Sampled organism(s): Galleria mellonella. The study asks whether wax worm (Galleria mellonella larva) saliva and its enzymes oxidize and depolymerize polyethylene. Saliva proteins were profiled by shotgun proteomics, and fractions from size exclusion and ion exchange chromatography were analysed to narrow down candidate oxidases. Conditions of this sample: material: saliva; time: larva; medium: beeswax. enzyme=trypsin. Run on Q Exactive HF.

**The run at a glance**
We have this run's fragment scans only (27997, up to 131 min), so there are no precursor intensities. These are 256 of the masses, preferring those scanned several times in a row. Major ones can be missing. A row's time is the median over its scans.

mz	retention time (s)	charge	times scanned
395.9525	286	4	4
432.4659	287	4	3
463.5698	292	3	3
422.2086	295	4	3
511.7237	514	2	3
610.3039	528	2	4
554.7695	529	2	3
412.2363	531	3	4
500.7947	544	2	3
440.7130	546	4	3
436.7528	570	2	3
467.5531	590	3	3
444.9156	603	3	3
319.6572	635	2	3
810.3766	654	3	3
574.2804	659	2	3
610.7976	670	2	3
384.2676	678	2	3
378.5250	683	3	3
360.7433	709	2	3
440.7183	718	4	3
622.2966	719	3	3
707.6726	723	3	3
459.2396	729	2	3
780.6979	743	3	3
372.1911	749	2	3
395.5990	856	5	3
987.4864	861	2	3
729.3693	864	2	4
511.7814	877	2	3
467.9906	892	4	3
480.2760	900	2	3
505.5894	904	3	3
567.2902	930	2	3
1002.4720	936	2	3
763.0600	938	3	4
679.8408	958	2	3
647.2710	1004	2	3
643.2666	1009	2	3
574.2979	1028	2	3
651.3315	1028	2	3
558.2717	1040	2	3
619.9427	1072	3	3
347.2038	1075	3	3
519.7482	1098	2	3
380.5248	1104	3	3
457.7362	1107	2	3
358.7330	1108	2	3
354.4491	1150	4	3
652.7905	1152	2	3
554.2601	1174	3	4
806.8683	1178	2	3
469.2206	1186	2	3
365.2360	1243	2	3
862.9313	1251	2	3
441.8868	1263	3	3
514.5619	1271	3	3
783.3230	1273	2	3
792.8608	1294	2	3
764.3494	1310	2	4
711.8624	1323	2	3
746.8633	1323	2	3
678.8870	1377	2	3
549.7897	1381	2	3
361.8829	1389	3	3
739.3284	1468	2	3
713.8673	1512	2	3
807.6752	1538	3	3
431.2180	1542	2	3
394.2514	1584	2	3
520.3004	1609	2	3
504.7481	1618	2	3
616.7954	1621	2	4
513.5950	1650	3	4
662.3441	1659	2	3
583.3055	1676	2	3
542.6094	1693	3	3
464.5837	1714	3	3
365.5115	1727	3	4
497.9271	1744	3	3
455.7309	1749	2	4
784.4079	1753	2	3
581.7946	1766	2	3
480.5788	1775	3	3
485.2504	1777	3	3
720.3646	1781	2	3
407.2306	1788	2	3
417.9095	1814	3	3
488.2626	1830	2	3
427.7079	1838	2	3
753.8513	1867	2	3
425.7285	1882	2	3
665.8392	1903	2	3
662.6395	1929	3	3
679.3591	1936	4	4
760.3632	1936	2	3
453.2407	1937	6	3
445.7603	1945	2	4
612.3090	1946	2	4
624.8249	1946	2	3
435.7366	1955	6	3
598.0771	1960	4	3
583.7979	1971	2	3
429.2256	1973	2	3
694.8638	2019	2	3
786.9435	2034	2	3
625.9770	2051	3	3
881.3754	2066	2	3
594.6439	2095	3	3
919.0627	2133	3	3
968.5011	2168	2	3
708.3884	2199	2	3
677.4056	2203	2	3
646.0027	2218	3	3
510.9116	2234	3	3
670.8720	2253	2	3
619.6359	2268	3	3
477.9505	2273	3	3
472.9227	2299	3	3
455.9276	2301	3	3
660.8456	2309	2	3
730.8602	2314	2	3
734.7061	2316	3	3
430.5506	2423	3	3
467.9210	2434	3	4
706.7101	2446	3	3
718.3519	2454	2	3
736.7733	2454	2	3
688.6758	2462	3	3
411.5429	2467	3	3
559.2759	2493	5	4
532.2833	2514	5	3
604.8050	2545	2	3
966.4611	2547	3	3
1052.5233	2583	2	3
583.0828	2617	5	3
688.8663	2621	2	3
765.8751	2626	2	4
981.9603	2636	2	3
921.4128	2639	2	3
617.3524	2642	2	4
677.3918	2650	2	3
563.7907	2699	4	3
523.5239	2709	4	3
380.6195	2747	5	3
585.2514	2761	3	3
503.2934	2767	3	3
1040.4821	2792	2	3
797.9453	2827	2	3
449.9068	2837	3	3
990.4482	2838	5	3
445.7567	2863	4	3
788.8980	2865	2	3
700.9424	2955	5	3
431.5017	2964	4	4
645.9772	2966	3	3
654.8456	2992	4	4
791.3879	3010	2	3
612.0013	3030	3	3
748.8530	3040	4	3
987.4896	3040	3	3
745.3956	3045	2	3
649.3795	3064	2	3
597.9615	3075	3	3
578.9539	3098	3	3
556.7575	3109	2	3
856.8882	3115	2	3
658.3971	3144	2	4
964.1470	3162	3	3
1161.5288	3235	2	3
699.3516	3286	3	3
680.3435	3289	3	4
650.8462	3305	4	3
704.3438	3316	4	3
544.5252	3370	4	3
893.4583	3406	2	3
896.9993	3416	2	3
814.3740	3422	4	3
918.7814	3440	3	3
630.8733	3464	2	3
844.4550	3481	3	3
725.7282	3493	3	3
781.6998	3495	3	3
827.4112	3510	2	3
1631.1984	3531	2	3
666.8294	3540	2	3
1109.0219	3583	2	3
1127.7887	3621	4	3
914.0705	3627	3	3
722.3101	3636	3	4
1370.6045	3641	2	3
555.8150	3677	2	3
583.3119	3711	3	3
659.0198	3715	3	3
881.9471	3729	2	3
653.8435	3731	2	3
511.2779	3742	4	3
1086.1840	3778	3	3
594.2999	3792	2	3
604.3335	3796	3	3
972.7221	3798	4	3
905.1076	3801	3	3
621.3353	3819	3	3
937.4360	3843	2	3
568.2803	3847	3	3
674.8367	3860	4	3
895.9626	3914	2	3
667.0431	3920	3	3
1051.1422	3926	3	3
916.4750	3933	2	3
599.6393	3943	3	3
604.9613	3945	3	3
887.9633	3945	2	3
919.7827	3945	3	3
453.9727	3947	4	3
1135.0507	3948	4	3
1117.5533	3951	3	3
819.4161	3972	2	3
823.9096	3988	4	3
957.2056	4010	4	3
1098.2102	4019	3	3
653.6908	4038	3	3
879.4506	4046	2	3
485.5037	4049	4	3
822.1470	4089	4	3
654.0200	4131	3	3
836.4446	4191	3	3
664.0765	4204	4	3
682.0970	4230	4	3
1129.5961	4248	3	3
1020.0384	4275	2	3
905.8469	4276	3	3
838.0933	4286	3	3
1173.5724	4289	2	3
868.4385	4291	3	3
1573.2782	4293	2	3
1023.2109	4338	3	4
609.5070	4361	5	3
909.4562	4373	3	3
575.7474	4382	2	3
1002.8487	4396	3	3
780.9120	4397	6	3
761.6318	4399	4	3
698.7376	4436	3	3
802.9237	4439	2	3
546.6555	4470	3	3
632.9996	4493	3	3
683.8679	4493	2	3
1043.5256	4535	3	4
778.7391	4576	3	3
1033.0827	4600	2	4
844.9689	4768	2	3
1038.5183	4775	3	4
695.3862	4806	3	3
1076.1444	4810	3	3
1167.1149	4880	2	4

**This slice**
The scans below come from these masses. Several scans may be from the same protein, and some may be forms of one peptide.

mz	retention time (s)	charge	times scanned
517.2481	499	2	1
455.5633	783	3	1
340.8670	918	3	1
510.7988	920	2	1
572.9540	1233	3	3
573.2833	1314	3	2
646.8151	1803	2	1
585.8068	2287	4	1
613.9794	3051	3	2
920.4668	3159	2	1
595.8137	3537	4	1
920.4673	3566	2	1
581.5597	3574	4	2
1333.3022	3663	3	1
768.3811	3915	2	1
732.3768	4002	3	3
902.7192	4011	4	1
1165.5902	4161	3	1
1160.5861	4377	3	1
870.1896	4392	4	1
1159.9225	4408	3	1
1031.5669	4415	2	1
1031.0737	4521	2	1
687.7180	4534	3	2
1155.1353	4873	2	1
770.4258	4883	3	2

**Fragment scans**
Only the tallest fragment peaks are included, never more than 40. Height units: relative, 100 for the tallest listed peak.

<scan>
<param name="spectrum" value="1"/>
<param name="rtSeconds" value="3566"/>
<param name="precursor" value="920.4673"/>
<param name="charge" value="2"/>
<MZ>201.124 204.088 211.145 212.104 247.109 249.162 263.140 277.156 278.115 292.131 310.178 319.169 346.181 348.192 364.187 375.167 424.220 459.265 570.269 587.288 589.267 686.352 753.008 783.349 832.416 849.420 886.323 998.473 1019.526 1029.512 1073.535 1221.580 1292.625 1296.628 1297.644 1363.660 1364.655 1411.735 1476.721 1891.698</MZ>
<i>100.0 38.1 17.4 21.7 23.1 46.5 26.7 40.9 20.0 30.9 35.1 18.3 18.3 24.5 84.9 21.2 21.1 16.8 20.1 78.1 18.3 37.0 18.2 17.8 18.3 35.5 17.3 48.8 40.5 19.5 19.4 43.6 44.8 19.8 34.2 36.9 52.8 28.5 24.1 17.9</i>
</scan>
First choice: TVYLAASDGLYVYNYK
Match confidence: very strong
Peak labels:
b2	201.124
b3	364.187
y4	587.288
y12 isotope	1364.655
internal YL-CO	249.162
y11	1292.625
y10	1221.580
internal YL	277.156
y8	1019.526
y5	686.352
y12	1363.660
y6	849.420
y2	310.178
internal VY	263.140
internal YLA	348.192
y13	1476.721
y3	424.220
internal YN	278.115
b3-H2O	346.181
b4-H2O	459.265

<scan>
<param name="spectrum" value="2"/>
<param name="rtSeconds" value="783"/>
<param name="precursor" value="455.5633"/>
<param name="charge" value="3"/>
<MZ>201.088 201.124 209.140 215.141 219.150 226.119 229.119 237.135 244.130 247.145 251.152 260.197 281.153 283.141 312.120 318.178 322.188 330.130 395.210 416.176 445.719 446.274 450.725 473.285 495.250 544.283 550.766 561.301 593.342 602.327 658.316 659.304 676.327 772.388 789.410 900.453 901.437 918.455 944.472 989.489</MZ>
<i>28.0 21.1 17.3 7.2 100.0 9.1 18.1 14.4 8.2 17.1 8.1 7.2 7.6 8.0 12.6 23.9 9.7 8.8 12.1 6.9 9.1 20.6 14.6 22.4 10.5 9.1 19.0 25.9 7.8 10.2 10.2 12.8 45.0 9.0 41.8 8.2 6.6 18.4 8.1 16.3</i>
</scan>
First choice: FVEAELDDKGNK
Match confidence: very strong
Peak labels:
a2	219.150
y6	676.327
y7	789.410
internal EA	201.088
y5	561.301
y3	318.178
internal VE-CO	201.124
y4	446.274
y10-H2O++	550.766
y8	918.455
internal VE	229.119
b2	247.145
y9	989.489
y8-H2O++	450.725
y6-NH3	659.304
internal EAE-H2O	312.120
y7++	395.210
y9++	495.250
y6-H2O	658.316
y7-NH3	772.388
internal EAE	330.130
y8-H2O	900.453
y2-NH3	244.130
y5++	281.153
internal DDKG	416.176
y8-NH3	901.437

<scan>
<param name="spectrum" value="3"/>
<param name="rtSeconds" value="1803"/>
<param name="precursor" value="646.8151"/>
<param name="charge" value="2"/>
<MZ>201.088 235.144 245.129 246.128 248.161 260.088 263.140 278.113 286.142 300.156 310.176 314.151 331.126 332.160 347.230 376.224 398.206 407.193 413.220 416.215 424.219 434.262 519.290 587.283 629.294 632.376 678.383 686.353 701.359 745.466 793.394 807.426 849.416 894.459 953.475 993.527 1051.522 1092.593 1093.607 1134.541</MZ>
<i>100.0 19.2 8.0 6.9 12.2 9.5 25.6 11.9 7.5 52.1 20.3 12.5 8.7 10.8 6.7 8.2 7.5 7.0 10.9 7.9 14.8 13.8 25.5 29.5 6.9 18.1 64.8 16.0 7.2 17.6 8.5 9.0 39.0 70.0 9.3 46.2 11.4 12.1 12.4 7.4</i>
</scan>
Compared with scan 1, the neutral mass is about 547.30 Da lighter. Shared peaks include that scan's y2, y3, y4, y5 and y6.
First choice: ASDGLYVYNYK
Match confidence: very strong
Peak labels:
y6	849.416
y4	587.283
y2	310.176
y5	686.353
y3	424.219
b4	331.126
y9	1134.541
y3-NH3	407.193

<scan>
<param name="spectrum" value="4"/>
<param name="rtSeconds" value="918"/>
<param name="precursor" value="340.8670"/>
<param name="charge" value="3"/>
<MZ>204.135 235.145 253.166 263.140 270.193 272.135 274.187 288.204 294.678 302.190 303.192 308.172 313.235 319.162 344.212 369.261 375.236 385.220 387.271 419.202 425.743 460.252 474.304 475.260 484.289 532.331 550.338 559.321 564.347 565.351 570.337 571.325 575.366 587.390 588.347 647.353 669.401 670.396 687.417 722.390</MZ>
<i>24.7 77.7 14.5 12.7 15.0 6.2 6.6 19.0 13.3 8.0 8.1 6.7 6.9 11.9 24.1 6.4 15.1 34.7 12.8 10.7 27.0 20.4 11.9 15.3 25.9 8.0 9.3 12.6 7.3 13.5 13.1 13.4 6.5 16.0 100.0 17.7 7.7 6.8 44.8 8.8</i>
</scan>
First choice: GLYVLRN(+0.98)GK
Match confidence: very strong
Peak labels:
y5	588.347
y6	687.417
internal LRN(+0.98)	385.220
y7++	425.743
internal VLRN(+0.98)	484.289
y2	204.135
y6++	344.212
y4	475.260
y5-NH3	571.325
y5++	294.678
y3	319.162
y6-NH3	670.396
internal VLR	369.261

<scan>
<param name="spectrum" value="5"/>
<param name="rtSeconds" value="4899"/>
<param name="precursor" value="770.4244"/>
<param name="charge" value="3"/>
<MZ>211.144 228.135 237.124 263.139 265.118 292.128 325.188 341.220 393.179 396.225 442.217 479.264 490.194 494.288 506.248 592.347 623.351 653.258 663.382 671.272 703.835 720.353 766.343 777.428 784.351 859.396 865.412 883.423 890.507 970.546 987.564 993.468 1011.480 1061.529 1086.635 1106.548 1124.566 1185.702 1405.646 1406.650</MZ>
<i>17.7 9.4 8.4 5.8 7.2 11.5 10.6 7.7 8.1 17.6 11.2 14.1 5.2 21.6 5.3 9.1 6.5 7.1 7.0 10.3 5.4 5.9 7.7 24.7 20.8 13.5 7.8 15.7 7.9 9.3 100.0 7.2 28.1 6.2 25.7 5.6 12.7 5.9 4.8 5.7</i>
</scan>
First choice: YTGAYDIVQLVVPLNALNFAK
Match confidence: very strong
Peak labels:
y9	987.564
b9	1011.480
y10	1086.635
y7	777.428
y9++	494.288
b7	784.351
internal PL	211.144
internal PLNA	396.225
b8	883.423
y4	479.264
b10	1124.566
internal GAY	292.128
internal PLN	325.188
b6	671.272
internal VQ	228.135
y9-NH3	970.546
y5	592.347
a2	237.124
b4	393.179
y8	890.507
b8-H2O	865.412
internal IVQ	341.220
b7-H2O	766.343
b2	265.118
b9-H2O	993.468
b6-H2O	653.258
y6	663.382
internal PLNALN	623.351
y11	1185.702
b10-H2O	1106.548

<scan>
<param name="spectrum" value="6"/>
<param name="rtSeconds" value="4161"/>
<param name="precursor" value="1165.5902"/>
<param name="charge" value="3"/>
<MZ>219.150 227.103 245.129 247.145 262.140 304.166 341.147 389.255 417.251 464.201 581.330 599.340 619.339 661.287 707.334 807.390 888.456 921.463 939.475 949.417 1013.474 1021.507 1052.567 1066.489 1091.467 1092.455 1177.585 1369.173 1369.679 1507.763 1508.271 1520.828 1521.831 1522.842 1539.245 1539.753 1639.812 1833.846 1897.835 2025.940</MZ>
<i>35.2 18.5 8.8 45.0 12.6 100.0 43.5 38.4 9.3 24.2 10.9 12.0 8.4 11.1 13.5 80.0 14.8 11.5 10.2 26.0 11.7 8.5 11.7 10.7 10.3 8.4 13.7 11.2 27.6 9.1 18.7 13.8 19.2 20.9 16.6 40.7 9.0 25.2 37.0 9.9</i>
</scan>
First choice: FVGLPENPTSVTLIKPPFVM(+15.99)EDC(+57.02)VPFVSDDK via the M+1 peak
Match confidence: strong
Peak labels:
b3	304.166
y7	807.390
b2	247.145
internal PEN	341.147
y27++ isotope	1539.753
a4	389.255
y16	1897.835
a2	219.150
y24++ isotope	1369.679
y16++	949.417
y16-CH4SO	1833.846
y4	464.201
internal PE	227.103
y27++	1539.245
y8-H2O	888.456
y2	262.140
internal PTSVTL	599.340
y17++	1013.474
y24++	1369.173
internal PFVSDD	661.287
y9	1066.489
y17	2025.940
b4	417.251
internal PF	245.129

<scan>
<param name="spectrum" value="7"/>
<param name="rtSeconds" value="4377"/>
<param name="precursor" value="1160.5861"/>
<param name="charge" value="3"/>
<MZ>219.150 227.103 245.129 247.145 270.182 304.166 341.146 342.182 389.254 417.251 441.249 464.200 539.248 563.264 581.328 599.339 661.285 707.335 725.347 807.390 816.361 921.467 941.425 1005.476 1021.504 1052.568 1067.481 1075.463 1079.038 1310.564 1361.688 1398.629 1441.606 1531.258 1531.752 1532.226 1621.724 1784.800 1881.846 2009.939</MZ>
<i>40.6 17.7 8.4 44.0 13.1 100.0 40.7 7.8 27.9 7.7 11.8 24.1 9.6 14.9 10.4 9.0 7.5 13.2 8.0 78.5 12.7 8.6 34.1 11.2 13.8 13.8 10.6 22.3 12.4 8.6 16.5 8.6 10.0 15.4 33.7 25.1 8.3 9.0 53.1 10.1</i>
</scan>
First choice: FVGLPENPTSVTLIKPPFVMEDC(+57.02)VPFVSDDK via the M+2 peak
Match confidence: moderate
Other possibilities: FVGLPEN(+0.98)PTSVTLIKPPFVMEDC(+57.02)VPFVSDDK via the M+1 peak [very weak]
Peak labels, assuming the first:
b3	304.166
y7	807.390
y16	1881.846
b2	247.145
internal PEN	341.146
a2	219.150
y16++	941.425
y27++ isotope	1531.752
a4	389.254
y4	464.200
internal PE	227.103
y27++	1531.258
y5	563.264
internal VGL	270.182
internal PPFV	441.249
y17++	1005.476
y17	2009.939
y12	1441.606
internal PENPT	539.248
internal PTSVTL	599.339
y15	1784.800
y11	1310.564
internal PF	245.129
internal PPF	342.182
b4	417.251
internal PFVSDD	661.285

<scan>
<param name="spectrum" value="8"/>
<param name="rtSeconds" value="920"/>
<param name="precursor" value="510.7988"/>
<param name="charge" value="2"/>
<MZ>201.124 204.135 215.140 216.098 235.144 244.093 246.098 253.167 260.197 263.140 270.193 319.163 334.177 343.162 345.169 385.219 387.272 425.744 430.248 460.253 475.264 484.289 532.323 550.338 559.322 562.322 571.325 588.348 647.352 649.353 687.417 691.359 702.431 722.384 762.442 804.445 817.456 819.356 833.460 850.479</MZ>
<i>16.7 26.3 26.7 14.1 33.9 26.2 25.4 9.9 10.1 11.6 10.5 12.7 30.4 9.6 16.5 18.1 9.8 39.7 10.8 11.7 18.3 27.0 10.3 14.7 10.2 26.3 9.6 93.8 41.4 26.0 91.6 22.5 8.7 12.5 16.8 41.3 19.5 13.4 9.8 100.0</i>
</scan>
Same neutral mass as scan 4, at another charge and at about the same time. Recurring here: that scan's y2, y3, y4, y5, y6 and y7++.
First choice: GLYVLRN(+0.98)GK
Match confidence: very strong
Peak labels:
y7	850.479
y5	588.348
y6	687.417
y7++	425.744
internal YV-CO	235.144
b3	334.177
internal VLRN(+0.98)	484.289
y2	204.135
b7	817.456
y4	475.264
internal LRN(+0.98)	385.219
y3	319.163
internal YV	263.140
internal LR	270.193
internal YVLR	532.323
y7-NH3	833.460
y5-NH3	571.325
b6	702.431

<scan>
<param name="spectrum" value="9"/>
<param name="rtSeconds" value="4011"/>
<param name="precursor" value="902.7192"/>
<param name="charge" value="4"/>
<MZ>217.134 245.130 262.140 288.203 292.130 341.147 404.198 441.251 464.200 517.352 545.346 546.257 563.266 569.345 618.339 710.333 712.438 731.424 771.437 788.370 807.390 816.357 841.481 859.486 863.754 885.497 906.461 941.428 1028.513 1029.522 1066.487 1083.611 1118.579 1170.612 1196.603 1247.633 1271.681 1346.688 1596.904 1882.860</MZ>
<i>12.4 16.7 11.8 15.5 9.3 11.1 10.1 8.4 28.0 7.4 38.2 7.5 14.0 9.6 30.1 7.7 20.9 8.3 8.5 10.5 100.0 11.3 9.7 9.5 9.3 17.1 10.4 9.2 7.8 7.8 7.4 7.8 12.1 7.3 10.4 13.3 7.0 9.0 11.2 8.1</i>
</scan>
First choice: KFVGLPENPTSVTLIKPPFVMEDC(+57.02)VPFVSDDK via the M+2 peak
Match confidence: strong
Peak labels:
y7	807.390
b5	545.346
y4	464.200
b8	885.497
internal PF	245.130
y5	563.266
internal PF-CO	217.134
y2	262.140
b15	1596.904
internal PEN	341.147
y8	906.461
y7++	404.198
y16++	941.428
b7	771.437
internal PPFV	441.251
y6	710.333
internal PFVSD	546.257
y9	1066.487
a5	517.352
b11	1170.612

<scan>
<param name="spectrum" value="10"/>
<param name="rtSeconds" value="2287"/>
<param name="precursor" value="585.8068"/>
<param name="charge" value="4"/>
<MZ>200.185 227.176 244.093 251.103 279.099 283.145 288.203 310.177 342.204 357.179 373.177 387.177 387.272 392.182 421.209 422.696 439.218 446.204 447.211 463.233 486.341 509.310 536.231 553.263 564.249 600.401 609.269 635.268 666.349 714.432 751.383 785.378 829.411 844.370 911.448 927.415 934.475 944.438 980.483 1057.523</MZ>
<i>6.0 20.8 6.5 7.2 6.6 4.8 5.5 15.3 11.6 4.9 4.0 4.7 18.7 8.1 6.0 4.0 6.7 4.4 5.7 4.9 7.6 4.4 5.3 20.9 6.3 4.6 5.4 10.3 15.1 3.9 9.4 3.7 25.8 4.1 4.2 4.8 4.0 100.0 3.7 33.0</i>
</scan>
First choice: VKPTAYGM(+15.99)EATLIEYFAYKK via the M+1 peak
Match confidence: very weak
Peak labels:
y4	509.310

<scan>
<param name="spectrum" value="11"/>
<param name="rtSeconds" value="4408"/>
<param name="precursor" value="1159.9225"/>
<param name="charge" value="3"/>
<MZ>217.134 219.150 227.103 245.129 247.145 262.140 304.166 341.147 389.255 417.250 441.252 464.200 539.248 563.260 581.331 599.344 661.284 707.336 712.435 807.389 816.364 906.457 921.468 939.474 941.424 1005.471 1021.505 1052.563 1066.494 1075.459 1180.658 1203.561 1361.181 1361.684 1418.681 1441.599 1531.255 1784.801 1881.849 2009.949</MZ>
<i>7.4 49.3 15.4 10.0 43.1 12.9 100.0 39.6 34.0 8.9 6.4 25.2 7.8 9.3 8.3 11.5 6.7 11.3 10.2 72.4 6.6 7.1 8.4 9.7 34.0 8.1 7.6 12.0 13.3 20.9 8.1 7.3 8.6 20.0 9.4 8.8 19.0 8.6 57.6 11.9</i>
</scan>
First choice: FVGLPENPTSVTLIKPPFVMEDC(+57.02)VPFVSDDK
Match confidence: strong
Peak labels:
b3	304.166
y7	807.389
y16	1881.849
a2	219.150
b2	247.145
internal PEN	341.147
a4	389.255
y16++	941.424
y4	464.200
y24++ isotope	1361.684
y27++	1531.255
internal PE	227.103
y9	1066.494
y2	262.140
y17	2009.949
internal PTSVTL	599.344
internal PF	245.129
b4	417.250
y12	1441.599
y15	1784.801
y24++	1361.181
y17++	1005.471
internal PENPT	539.248
internal PF-CO	217.134
y8	906.457
internal PFVSDD	661.284
internal PPFV	441.252

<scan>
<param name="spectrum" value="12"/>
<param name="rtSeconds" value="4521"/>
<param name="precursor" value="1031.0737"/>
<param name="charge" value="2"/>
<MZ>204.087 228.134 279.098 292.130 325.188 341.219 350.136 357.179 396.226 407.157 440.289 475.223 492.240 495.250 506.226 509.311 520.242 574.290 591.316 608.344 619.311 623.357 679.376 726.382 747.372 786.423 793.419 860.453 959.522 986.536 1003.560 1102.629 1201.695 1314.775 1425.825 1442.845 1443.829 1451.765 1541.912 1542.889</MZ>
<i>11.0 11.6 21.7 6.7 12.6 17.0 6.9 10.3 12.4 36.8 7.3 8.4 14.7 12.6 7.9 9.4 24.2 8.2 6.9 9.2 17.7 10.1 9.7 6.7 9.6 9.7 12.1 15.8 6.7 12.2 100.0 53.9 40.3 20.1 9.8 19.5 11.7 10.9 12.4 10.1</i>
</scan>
First choice: GAYDIVQLVVPLNALNYAK
Match confidence: very strong
Peak labels:
y9	1003.560
y10	1102.629
y11	1201.695
b4	407.157
b5	520.242
internal YD	279.098
y12	1314.775
y13	1442.845
b6	619.311
internal IVQ	341.219
b8	860.453
internal PLN	325.188
y14	1541.912
internal PLNA	396.226
y9-NH3	986.536
y7	793.419
internal VQ	228.134
internal PLNALN	623.357
y13-NH3	1425.825
y6	679.376
b7	747.372
internal PLNAL	509.311
y5	608.344
internal VQLV	440.289
y5-NH3	591.316
internal AYD	350.136
b9	959.522
b3	292.130

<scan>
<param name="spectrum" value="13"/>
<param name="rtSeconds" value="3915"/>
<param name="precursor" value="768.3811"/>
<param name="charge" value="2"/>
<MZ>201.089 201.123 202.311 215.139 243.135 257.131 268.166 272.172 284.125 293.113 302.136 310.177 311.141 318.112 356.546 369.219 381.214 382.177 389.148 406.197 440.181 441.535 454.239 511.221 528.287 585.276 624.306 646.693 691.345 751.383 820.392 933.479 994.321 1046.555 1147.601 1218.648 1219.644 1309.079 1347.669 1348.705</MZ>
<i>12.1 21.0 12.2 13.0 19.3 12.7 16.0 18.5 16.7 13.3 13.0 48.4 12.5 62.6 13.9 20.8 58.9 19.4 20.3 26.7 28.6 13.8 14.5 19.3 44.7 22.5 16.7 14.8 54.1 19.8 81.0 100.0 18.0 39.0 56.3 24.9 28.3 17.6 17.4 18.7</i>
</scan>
First choice: GMEATLIEYFAYK
Match confidence: very strong
Peak labels:
y7	933.479
y6	820.392
b3	318.112
y3	381.214
y9	1147.601
y5	691.345
y2	310.177
y4	528.287
y8	1046.555
internal EYF	440.181
y10 isotope	1219.644
internal IEY	406.197
y10	1218.648
b6-H2O	585.276
b4	389.148
internal YFA	382.177
internal IE	243.135
internal EYFA	511.221
y11	1347.669
internal EAT-H2O	284.125
internal EY	293.113
internal EAT	302.136
internal TL	215.139
internal YF	311.141
internal EA	201.089

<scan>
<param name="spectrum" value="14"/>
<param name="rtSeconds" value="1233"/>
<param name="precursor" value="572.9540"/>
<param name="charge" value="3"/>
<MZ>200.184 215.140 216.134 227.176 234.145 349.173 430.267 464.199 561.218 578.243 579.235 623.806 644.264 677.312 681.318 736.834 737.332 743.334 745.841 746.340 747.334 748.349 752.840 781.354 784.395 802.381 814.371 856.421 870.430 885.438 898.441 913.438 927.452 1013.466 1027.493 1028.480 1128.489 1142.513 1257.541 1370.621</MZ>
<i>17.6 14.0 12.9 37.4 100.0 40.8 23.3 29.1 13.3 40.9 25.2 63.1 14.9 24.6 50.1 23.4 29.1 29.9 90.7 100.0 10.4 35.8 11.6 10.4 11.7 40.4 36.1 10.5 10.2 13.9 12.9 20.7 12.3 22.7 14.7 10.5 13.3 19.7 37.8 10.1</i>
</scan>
First choice: LLEN(+0.98)GRDAVAVNDDSK
Match confidence: very strong
Peak labels:
y2	234.145
y14++ isotope	746.340
y14++	745.841
y12++	623.806
y13++	681.318
y5	578.243
y3	349.173
y15++	802.381
b2	227.176
y7	748.349
y4	464.199
y14-NH3++	737.332
y6	677.312
y14-H2O++	736.834
y5-NH3	561.218
y2-H2O	216.134
b8	870.430

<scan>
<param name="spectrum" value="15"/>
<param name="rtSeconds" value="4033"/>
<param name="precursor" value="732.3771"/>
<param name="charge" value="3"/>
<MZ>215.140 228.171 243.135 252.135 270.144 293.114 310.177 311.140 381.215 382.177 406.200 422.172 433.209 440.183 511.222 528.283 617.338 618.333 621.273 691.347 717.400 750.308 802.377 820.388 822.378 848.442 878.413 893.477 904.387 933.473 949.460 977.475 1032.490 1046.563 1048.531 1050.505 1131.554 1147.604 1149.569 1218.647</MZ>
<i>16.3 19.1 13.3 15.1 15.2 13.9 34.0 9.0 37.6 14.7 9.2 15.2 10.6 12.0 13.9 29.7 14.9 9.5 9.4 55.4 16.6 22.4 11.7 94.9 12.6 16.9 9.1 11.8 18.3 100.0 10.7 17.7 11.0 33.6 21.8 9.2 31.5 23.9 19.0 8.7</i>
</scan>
Against scan 13, the neutral mass is about 659.36 Da heavier. Recurring here: scan 13's y3, y4, y5, y6, y7, y8, y9 and y10. Shifted by that mass: that scan's b3 to 977.475 (b9 here), b4 to 1048.531 (b10 here).
First choice: VKPTAYGMEATLIEYFAYK
Match confidence: very strong
Peak labels:
y7	933.473
y6	820.388
y5	691.347
y3	381.215
y2	310.177
y8	1046.563
b11-H2O	1131.554
y4	528.283
y9	1147.604
b10	1048.531
b2	228.171
b11	1149.569
b9	977.475
b8	848.442
b7	717.400
internal TL	215.140
internal EYF-H2O	422.172
internal PTA	270.144
internal PTA-H2O	252.135
internal YFA	382.177
internal EYFA	511.222
internal EY	293.114
internal IE	243.135
internal EYF	440.183
y6-H2O	802.377
internal PTAY	433.209
internal PTAYGM	621.273
internal IEY	406.200
internal YF	311.140
y10	1218.647

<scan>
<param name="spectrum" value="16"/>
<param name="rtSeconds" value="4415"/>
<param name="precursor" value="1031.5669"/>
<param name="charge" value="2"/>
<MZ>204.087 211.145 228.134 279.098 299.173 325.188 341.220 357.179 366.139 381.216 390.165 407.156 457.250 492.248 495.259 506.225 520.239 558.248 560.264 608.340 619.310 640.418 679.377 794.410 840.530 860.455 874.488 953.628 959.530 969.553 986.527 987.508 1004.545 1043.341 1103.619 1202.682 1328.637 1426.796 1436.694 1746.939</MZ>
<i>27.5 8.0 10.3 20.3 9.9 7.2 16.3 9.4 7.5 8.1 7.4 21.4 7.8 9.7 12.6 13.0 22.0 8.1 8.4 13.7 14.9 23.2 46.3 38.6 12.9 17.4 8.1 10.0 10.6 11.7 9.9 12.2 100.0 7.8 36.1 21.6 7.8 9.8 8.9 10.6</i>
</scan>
Relative to scan 12, this peptide measures about 0.99 Da heavier. The peaks in common include scan 12's b4, b5, b6, b8, b9, y5 and y6. Shifted by that mass: scan 12's y7 to 794.410, y9 to 1004.545, y10 to 1103.619, y11 to 1202.682.
First choice: GAYDIVQLVVPLN(+0.98)ALNYAK
Match confidence: very strong
Peak labels:
y9	1004.545
y6	679.377
y7	794.410
y10	1103.619
b5	520.239
y11	1202.682
b4	407.156
internal YD	279.098
b8	860.455
internal IVQ	341.220
b6	619.310
y5	608.340
y4	495.259
y9-NH3	987.508
b9	959.530
internal VQ	228.134
internal ALN	299.173
y13-NH3	1426.796
a5	492.248
y3	381.216
internal PL	211.145

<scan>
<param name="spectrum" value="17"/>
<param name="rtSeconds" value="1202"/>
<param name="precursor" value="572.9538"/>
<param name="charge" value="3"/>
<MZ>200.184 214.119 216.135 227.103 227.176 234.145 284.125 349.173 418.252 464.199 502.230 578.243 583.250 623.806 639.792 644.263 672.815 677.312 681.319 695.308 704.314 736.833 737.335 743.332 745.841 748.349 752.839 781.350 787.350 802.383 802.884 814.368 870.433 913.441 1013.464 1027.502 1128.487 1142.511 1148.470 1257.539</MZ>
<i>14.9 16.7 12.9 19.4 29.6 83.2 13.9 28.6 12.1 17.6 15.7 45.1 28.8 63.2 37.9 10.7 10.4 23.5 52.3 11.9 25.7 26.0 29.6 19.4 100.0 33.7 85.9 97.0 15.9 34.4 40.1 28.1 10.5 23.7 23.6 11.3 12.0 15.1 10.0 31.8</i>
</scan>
The same precursor as scan 14. Recurring here: scan 14's y4, y5, y6, y7, y12++, y13++, y14++ and y15++.
First choice: LLEN(+0.98)GRDAVAVNDDSK
Match confidence: very strong
Peak labels:
y14++	745.841
y2	234.145
y12++	623.806
y13++	681.319
y5	578.243
y15++ isotope	802.884
y15++	802.383
y7	748.349
y14-NH3++	737.335
b2	227.176
y3	349.173
y14-H2O++	736.833
y6	677.312
y4	464.199
internal VN	214.119
y2-H2O	216.135
b8	870.433

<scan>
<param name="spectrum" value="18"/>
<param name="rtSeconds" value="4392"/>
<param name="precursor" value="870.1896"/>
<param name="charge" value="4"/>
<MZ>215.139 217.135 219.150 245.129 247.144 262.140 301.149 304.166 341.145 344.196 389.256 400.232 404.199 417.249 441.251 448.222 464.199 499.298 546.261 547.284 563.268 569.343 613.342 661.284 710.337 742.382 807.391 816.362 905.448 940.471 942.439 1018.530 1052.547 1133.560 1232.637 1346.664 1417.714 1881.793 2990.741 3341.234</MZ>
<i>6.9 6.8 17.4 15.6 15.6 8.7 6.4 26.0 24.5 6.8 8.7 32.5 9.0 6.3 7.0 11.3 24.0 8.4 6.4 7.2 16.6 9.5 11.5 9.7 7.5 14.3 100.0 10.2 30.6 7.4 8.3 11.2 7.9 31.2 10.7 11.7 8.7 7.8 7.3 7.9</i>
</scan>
Same neutral mass as scan 11, at another charge and at about the same time. Recurring here: that scan's b2, b3, b4, y2, y4 and y7.
First choice: FVGLPENPTSVTLIKPPFVMEDC(+57.02)VPFVSDDK
Match confidence: strong
Peak labels:
y7	807.391
b3	304.166
internal PEN	341.145
y4	464.199
a2	219.150
y5	563.268
b2	247.144
internal PFVSDD	661.284
y7++	404.199
a4	389.256
y2	262.140
y6	710.337
internal PPFV	441.251
internal PFV	344.196
b4	417.249

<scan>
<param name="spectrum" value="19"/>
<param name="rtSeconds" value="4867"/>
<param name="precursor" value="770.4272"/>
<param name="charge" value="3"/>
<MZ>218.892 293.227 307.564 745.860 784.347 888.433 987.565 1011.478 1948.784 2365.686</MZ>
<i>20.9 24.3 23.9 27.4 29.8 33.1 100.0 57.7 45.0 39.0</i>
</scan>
Same precursor as scan 5. The peaks in common include scan 5's b7, b9 and y9.
First choice: YTGAYDIVQLVVPLNALNFAK
Match confidence: weak
Peak labels:
y9	987.565
b9	1011.478
b7	784.347

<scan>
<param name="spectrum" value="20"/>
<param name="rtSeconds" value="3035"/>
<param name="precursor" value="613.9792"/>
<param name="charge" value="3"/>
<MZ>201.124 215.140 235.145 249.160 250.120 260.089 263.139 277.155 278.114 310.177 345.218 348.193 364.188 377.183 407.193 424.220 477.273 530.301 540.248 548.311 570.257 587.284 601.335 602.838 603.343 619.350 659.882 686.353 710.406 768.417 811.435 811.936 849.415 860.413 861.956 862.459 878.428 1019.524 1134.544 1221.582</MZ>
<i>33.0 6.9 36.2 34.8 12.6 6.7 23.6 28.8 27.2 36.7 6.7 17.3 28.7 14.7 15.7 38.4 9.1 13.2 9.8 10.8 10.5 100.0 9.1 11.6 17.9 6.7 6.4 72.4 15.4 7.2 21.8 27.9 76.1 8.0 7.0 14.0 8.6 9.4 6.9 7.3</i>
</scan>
Same neutral mass as scan 1, at another charge, but 9 min earlier. The peaks in common include that scan's b3, y2, y3, y4, y5, y6, y8 and y10.
First choice: TVYLAASDGLYVYNYK
Match confidence: very strong
Peak labels:
y4	587.284
y6	849.415
y5	686.353
y3	424.220
y2	310.177
internal VY-CO	235.145
internal YL-CO	249.160
b2	201.124
internal YL	277.155
b3	364.188
internal YN	278.114
internal VY	263.139
internal YLA	348.193
y3-NH3	407.193
internal VYN	377.183
b5-H2O	530.301
internal YN-CO	250.120
b5	548.311
y4-NH3	570.257
internal YVYN	540.248
y8	1019.524
b6-H2O	601.335
b4	477.273
b9	878.428
b9-H2O	860.413
y10	1221.582
y9	1134.544
internal SDG	260.089
b6	619.350

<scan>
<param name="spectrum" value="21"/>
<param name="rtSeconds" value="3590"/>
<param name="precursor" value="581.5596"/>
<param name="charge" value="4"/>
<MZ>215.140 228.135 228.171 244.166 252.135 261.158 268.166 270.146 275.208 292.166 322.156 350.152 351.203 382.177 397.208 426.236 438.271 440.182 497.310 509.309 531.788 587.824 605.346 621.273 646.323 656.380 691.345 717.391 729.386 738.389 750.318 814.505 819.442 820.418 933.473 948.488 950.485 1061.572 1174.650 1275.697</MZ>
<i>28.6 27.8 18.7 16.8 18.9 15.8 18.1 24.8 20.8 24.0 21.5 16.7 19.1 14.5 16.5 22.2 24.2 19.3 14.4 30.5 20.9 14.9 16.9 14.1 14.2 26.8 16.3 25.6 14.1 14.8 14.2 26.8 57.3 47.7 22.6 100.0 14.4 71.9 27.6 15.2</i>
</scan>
Against scan 15, the neutral mass is about 128.10 Da heavier. Recurring here: scan 15's b2 and b7. Moved by the same mass: scan 15's y2 to 438.271 (y3 here), y3 to 509.309 (y4 here), y4 to 656.380 (y5 here), y5 to 819.442 (y6 here), y6 to 948.488 (y7 here).
First choice: VKPTAYGMEATLIEYFAYKK
Match confidence: very strong
Peak labels:
y7	948.488
y8	1061.572
y6	819.442
y4	509.309
internal TL	215.140
y9	1174.650
y5	656.380
b7	717.391
internal PTA	270.146
y3	438.271
internal YK	292.166
y2	275.208
internal EYF	440.182
internal PTA-H2O	252.135
b2	228.171
y10	1275.697
y9++	587.824
y12++	738.389
internal YFA	382.177
b5	497.310
internal PTAYGM	621.273
y12-H2O++	729.386

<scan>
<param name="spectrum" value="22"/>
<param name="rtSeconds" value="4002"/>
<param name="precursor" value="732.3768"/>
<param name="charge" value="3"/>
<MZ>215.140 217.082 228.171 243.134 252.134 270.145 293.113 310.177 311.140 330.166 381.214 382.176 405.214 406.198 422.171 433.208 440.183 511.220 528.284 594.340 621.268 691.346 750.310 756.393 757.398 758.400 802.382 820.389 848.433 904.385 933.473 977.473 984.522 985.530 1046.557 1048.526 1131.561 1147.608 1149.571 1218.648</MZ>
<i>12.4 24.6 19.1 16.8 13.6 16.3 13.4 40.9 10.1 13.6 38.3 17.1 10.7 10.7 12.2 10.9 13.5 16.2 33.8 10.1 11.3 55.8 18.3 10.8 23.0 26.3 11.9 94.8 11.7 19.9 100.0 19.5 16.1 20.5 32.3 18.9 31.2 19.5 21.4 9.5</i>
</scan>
The same precursor as scan 15. The peaks in common include that scan's y3, y4, y5, y6, y7, y8, y9 and y10.
First choice: VKPTAYGMEATLIEYFAYK
Match confidence: very strong
Peak labels:
y7	933.473
y6	820.389
y5	691.346
y2	310.177
y3	381.214
y4	528.284
y8	1046.557
b11-H2O	1131.561
b11	1149.571
b9	977.473
y9	1147.608
b2	228.171
b10	1048.526
internal YFA	382.176
internal IE	243.134
internal PTA	270.145
internal EYFA	511.220
internal PTA-H2O	252.134
internal EYF	440.183
internal EY	293.113
internal TL	215.140
internal EYF-H2O	422.171
y6-H2O	802.382
b8	848.433
internal PTAYGM	621.268
internal PTAY	433.208
internal IEY	406.198
internal YF	311.140
y10	1218.648

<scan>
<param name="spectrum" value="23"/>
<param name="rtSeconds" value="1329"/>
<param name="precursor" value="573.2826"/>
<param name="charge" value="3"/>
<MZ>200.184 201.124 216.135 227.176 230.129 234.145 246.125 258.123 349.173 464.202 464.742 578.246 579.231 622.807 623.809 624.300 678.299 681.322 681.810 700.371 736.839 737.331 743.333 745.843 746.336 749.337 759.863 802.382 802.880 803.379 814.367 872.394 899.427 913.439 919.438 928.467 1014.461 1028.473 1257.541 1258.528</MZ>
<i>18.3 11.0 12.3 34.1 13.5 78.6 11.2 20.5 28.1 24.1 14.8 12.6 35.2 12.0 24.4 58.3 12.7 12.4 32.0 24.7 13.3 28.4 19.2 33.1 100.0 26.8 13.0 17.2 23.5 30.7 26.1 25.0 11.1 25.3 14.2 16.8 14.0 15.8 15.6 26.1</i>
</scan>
Against scan 14, this peptide measures about 0.99 Da heavier. Shared peaks include scan 14's b2, y2, y3 and y4. Moved by the same mass, divided by the ion's charge: scan 14's y5 to 579.231, y6 to 678.299, y7 to 749.337, y12++ to 624.300, y13++ to 681.810.
First choice: LLEN(+0.98)GRDAVAVN(+0.98)DDSK
Match confidence: very strong
Peak labels:
y14++	746.336
y2	234.145
y12++	624.300
y5	579.231
b2	227.176
y13++	681.810
y15++ isotope	803.379
y14-H2O++	737.331
y3	349.173
y7	749.337
y4	464.202
y15++	802.880
y9	919.438
y6	678.299
y2-H2O	216.135

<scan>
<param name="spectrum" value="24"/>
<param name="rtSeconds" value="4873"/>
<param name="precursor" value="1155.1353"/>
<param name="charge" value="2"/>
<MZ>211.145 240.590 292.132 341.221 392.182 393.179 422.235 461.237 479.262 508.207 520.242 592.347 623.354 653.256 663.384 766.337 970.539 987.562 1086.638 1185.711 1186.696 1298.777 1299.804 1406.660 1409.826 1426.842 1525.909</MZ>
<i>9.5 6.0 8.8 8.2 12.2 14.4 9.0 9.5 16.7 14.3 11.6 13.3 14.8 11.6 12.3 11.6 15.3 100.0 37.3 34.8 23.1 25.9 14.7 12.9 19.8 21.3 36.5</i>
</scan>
The same neutral mass as scan 5, at another charge and at about the same time. The peaks in common include scan 5's b4, y4, y5, y6, y9, y10 and y11.
First choice: YTGAYDIVQLVVPLNALNFAK
Match confidence: very strong
Peak labels:
y9	987.562
y10	1086.638
y14	1525.909
y11	1185.711
y12	1298.777
y13	1426.842
y13-NH3	1409.826
y4	479.262
y9-NH3	970.539
internal PLNALN	623.354
b4	393.179
y5	592.347
y6	663.384
internal YDI	392.182
b6-H2O	653.256
b7-H2O	766.337
internal PL	211.145
internal GAY	292.132
internal IVQ	341.221

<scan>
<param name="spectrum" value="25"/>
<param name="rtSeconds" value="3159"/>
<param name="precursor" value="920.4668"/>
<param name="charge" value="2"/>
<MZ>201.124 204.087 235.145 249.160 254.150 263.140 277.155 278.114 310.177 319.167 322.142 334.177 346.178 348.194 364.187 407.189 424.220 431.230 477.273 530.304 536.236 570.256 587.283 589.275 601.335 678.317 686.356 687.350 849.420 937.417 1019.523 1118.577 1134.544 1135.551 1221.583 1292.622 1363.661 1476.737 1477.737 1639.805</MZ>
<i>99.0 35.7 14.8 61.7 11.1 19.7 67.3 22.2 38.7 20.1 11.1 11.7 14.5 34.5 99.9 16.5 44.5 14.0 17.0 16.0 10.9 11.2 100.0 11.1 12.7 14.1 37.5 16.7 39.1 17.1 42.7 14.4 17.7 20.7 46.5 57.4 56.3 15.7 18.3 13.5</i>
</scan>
Same precursor as scan 1, but 7 min earlier. The peaks in common include that scan's y4, y5, y6, y8, y10, y11, y12 and y13.
First choice: TVYLAASDGLYVYNYK
Match confidence: very strong
Peak labels:
y4	587.283
b3	364.187
b2	201.124
internal YL	277.155
internal YL-CO	249.160
y11	1292.622
y12	1363.661
y10	1221.583
y3	424.220
y8	1019.523
y6	849.420
y2	310.177
y5	686.356
internal YLA	348.194
internal YN	278.114
y9 isotope	1135.551
internal VY	263.140
y13 isotope	1477.737
y9	1134.544
b4	477.273
y3-NH3	407.189
b5-H2O	530.304
y13	1476.737
internal VY-CO	235.145
b3-H2O	346.178
y14	1639.805
b6-H2O	601.335
internal GLY	334.177
y4-NH3	570.256

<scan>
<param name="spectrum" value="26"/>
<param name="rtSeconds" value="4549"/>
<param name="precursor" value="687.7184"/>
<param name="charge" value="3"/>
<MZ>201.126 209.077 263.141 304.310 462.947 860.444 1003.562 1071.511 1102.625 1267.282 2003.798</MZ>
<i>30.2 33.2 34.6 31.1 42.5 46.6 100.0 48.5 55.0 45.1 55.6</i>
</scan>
Same neutral mass as scan 12, at another charge and at about the same time. Shared peaks include that scan's b8, y9 and y10.
First choice: GAYDIVQLVVPLNALNYAK
Match confidence: weak
Peak labels:
y9	1003.562
y10	1102.625
b8	860.444
y2-NH3	201.126

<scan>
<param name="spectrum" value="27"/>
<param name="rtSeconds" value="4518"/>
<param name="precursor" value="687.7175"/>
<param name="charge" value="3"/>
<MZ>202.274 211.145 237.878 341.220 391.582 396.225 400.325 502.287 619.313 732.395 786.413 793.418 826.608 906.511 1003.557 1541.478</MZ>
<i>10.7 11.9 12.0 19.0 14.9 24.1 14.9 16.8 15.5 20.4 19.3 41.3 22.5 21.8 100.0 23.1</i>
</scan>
The same neutral mass as scan 12, at another charge and at about the same time. The peaks in common include that scan's b6, y7 and y9.
First choice: GAYDIVQLVVPLNALNYAK
Match confidence: weak
Peak labels:
y9	1003.557
y7	793.418
internal PLNA	396.225
y8	906.511
internal IVQ	341.220
y9++	502.287
b6	619.313
internal PL	211.145

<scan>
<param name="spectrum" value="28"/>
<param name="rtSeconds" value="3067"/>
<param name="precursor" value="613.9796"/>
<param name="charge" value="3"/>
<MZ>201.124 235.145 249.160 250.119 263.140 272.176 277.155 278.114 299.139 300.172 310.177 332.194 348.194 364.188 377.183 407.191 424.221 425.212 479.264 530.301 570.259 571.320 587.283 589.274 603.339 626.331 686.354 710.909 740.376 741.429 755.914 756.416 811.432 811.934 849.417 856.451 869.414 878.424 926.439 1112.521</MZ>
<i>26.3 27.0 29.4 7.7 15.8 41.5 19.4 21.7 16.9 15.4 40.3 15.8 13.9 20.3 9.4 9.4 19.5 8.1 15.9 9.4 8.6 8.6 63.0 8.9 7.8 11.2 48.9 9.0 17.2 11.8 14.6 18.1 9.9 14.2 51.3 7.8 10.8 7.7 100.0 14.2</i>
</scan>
The same precursor as scan 20. Recurring here: scan 20's b2, b3, b9, y2, y3, y4, y5 and y6.
First choice: TVYLAASDGLYVYNYK
Match confidence: very strong
Peak labels:
y4	587.283
y6	849.417
y5	686.354
y2	310.177
b2	201.124
b3	364.188
y3	424.221
internal YLA	348.194
internal VYN	377.183
b5-H2O	530.301
y3-NH3	407.191
y4-NH3	570.259
y6++	425.212
b9	878.424

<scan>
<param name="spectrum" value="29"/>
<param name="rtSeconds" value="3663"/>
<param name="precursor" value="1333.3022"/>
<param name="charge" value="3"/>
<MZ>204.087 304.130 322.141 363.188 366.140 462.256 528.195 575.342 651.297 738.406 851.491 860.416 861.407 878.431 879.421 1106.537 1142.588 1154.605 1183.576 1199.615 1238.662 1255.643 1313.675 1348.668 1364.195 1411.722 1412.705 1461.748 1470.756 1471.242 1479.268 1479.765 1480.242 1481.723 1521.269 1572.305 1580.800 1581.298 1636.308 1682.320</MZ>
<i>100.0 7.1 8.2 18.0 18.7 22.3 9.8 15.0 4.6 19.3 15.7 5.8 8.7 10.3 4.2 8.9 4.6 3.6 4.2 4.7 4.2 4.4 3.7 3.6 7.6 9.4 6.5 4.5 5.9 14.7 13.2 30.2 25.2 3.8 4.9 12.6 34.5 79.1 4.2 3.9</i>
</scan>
First choice: YGTLTDNIIDIEKENSSNVLYIVTDK carrying about 1038 Da of N-glycan of unsettled composition, taking the precursor as the M+2 isotope peak
Match confidence: strong
Peak labels:
HexNAc	204.087
Y1++ isotope	1581.298
Y1++	1580.800
Y0++ isotope	1479.765
y4	462.256
y6	738.406
HexHexNAc	366.140
y3	363.188
y7	851.491
y5	575.342
Y0++	1479.268
b8	878.431
Hex2HexNAc	528.195
b10	1106.537
b8-NH3	861.407
b3	322.141
b3-H2O	304.130
b15++	860.416
b6	651.297
b21-NH3++	1183.576
y11	1238.662
Y2++	1682.320
b12	1348.668

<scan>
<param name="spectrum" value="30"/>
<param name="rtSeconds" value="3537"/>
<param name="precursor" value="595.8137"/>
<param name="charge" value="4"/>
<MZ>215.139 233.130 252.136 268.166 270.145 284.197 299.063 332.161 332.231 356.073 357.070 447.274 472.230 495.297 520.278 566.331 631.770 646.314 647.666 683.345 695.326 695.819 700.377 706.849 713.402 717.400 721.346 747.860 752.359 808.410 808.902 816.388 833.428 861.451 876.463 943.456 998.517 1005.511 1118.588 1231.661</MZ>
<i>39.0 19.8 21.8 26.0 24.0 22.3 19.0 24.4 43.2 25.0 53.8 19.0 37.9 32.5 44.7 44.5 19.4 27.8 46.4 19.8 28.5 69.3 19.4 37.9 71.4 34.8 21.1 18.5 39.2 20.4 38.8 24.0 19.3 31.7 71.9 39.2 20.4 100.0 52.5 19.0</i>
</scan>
First choice: VKPTAYGMEATLIEYFAYK(+57.02)K
Match confidence: very weak
Peak labels:
y7	1005.511
y6	876.463
y5	713.402
y8	1118.588
y4	566.331
y2	332.231
b17++	943.456
b7	717.400
y3	495.297
internal PTA	270.145
internal PTA-H2O	252.136
b7-NH3	700.377
y9	1231.661

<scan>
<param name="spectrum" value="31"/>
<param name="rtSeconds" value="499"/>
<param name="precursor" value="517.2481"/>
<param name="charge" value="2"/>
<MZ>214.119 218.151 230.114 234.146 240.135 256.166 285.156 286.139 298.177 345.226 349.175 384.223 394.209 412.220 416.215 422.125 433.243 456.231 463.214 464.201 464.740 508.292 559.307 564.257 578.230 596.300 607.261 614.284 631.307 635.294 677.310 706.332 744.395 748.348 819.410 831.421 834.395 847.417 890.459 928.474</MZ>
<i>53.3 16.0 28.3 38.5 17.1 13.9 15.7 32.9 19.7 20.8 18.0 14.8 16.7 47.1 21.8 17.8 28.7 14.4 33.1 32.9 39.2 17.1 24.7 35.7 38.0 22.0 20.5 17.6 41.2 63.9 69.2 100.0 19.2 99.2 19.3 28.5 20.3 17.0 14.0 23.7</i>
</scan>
Compared with scan 17, the neutral mass is about 683.36 Da lighter. Shared peaks include scan 17's y2, y3, y4, y6 and y7.
First choice: DAVAVNDDSK
Match confidence: strong
Peak labels:
y7	748.348
y6	677.310
y2	234.146
b3	286.139
y4	464.201
y3	349.175
y8	847.417
internal AVN	285.156
internal VAVN	384.223

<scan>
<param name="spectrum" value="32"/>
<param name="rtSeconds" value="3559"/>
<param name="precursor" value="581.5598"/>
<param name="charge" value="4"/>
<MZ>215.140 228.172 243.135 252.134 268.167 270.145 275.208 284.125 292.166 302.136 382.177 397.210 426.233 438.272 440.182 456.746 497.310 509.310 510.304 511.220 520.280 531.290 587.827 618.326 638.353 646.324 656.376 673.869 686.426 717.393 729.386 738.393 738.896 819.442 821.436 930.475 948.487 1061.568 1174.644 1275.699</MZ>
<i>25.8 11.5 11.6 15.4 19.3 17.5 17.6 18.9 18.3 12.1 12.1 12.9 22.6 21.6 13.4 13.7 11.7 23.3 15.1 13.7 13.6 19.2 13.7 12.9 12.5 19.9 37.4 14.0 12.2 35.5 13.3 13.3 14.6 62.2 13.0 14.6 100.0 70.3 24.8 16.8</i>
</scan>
Same precursor as scan 21. The peaks in common include scan 21's y5, y6, y7, y8, y9, y9++, y10 and y12++.
First choice: VKPTAYGMEATLIEYFAYKK
Match confidence: very strong
Peak labels:
y7	948.487
y8	1061.568
y6	819.442
y5	656.376
b7	717.393
internal TL	215.140
y9	1174.644
y4	509.310
y3	438.272
y8++	531.290
internal EAT-H2O	284.125
internal YK	292.166
y2	275.208
internal PTA	270.145
y10	1275.699
internal PTA-H2O	252.134
y12++ isotope	738.896
y7-H2O	930.475
y11++	673.869
y9++	587.827
internal EYFA	511.220
internal EYF	440.182
y12-H2O++	729.386
y12++	738.393
y10++	638.353
internal EAT	302.136
internal YFA	382.177
b5	497.310
internal IE	243.135
b2	228.172

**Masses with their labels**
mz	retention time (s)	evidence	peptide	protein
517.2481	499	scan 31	DAVAVNDDSK	Uncharacterized protein LOC128202462 (A0ABM3N5V9)
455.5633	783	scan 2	FVEAELDDKGNK	Uncharacterized protein LOC128202462 (A0ABM3N5V9)
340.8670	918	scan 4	GLYVLRN(+0.98)GK	Uncharacterized protein LOC128202462 (A0ABM3N5V9)
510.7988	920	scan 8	GLYVLRN(+0.98)GK	Uncharacterized protein LOC128202462 (A0ABM3N5V9)
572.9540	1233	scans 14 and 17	LLEN(+0.98)GRDAVAVNDDSK	Uncharacterized protein LOC128202462 (A0ABM3N5V9)
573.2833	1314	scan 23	LLEN(+0.98)GRDAVAVN(+0.98)DDSK	Uncharacterized protein LOC128202462 (A0ABM3N5V9)
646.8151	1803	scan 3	ASDGLYVYNYK	Uncharacterized protein LOC128202462 (A0ABM3N5V9)
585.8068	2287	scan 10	VKPTAYGM(+15.99)EATLIEYFAYKK via the M+1 peak (only a guess)	a variant or close relative of Uncharacterized protein LOC128202462 (A0ABM3N5V9), if the peptide is right
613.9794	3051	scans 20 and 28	TVYLAASDGLYVYNYK	Uncharacterized protein LOC128202462 (A0ABM3N5V9)
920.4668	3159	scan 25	TVYLAASDGLYVYNYK	Uncharacterized protein LOC128202462 (A0ABM3N5V9)
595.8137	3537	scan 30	VKPTAYGMEATLIEYFAYK(+57.02)K (only a guess)	a variant or close relative of Uncharacterized protein LOC128202462 (A0ABM3N5V9), if the peptide is right
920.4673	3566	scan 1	TVYLAASDGLYVYNYK	Uncharacterized protein LOC128202462 (A0ABM3N5V9)
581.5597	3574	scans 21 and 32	VKPTAYGMEATLIEYFAYKK	a variant or close relative of Uncharacterized protein LOC128202462 (A0ABM3N5V9)
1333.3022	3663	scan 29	YGTLTDNIIDIEKENSSNVLYIVTDK carrying about 1038 Da of N-glycan of unsettled composition, taking the precursor as the M+2 isotope peak	a variant or close relative of Uncharacterized protein LOC128202462 (A0ABM3N5V9)
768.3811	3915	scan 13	GMEATLIEYFAYK	a variant or close relative of Uncharacterized protein LOC128202462 (A0ABM3N5V9)
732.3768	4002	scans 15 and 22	VKPTAYGMEATLIEYFAYK	a variant or close relative of Uncharacterized protein LOC128202462 (A0ABM3N5V9)
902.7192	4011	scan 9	KFVGLPENPTSVTLIKPPFVMEDC(+57.02)VPFVSDDK via the M+2 peak	a variant or close relative of Uncharacterized protein LOC128202462 (A0ABM3N5V9)
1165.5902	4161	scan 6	FVGLPENPTSVTLIKPPFVM(+15.99)EDC(+57.02)VPFVSDDK via the M+1 peak	a variant or close relative of Uncharacterized protein LOC128202462 (A0ABM3N5V9)
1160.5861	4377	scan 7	FVGLPENPTSVTLIKPPFVMEDC(+57.02)VPFVSDDK via the M+2 peak (uncertain)	a variant or close relative of Uncharacterized protein LOC128202462 (A0ABM3N5V9)
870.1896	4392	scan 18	FVGLPENPTSVTLIKPPFVMEDC(+57.02)VPFVSDDK	a variant or close relative of Uncharacterized protein LOC128202462 (A0ABM3N5V9)
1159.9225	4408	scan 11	FVGLPENPTSVTLIKPPFVMEDC(+57.02)VPFVSDDK	a variant or close relative of Uncharacterized protein LOC128202462 (A0ABM3N5V9)
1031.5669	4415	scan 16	GAYDIVQLVVPLN(+0.98)ALNYAK	Uncharacterized protein LOC128202462 (A0ABM3N5V9)
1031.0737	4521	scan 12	GAYDIVQLVVPLNALNYAK	Uncharacterized protein LOC128202462 (A0ABM3N5V9)
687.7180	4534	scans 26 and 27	GAYDIVQLVVPLNALNYAK (uncertain)	Uncharacterized protein LOC128202462 (A0ABM3N5V9), if the peptide is right
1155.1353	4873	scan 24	YTGAYDIVQLVVPLNALNFAK	a variant or close relative of Uncharacterized protein LOC128202462 (A0ABM3N5V9)
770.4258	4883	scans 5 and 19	YTGAYDIVQLVVPLNALNFAK	a variant or close relative of Uncharacterized protein LOC128202462 (A0ABM3N5V9)

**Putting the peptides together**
- Scans 1, 2, 3, 4, 5, 6, 7, 8, 9, 11, 12, 13, 14, 15, 16, 17, 18, 20, 21, 22, 23, 24, 25, 28, 29, 31 and 32: 14 peptides of Uncharacterized protein LOC128202462 (LOC128202462, A0ABM3N5V9) or of its close relatives. Scans 10, 19, 26, 27 and 30 may belong here too.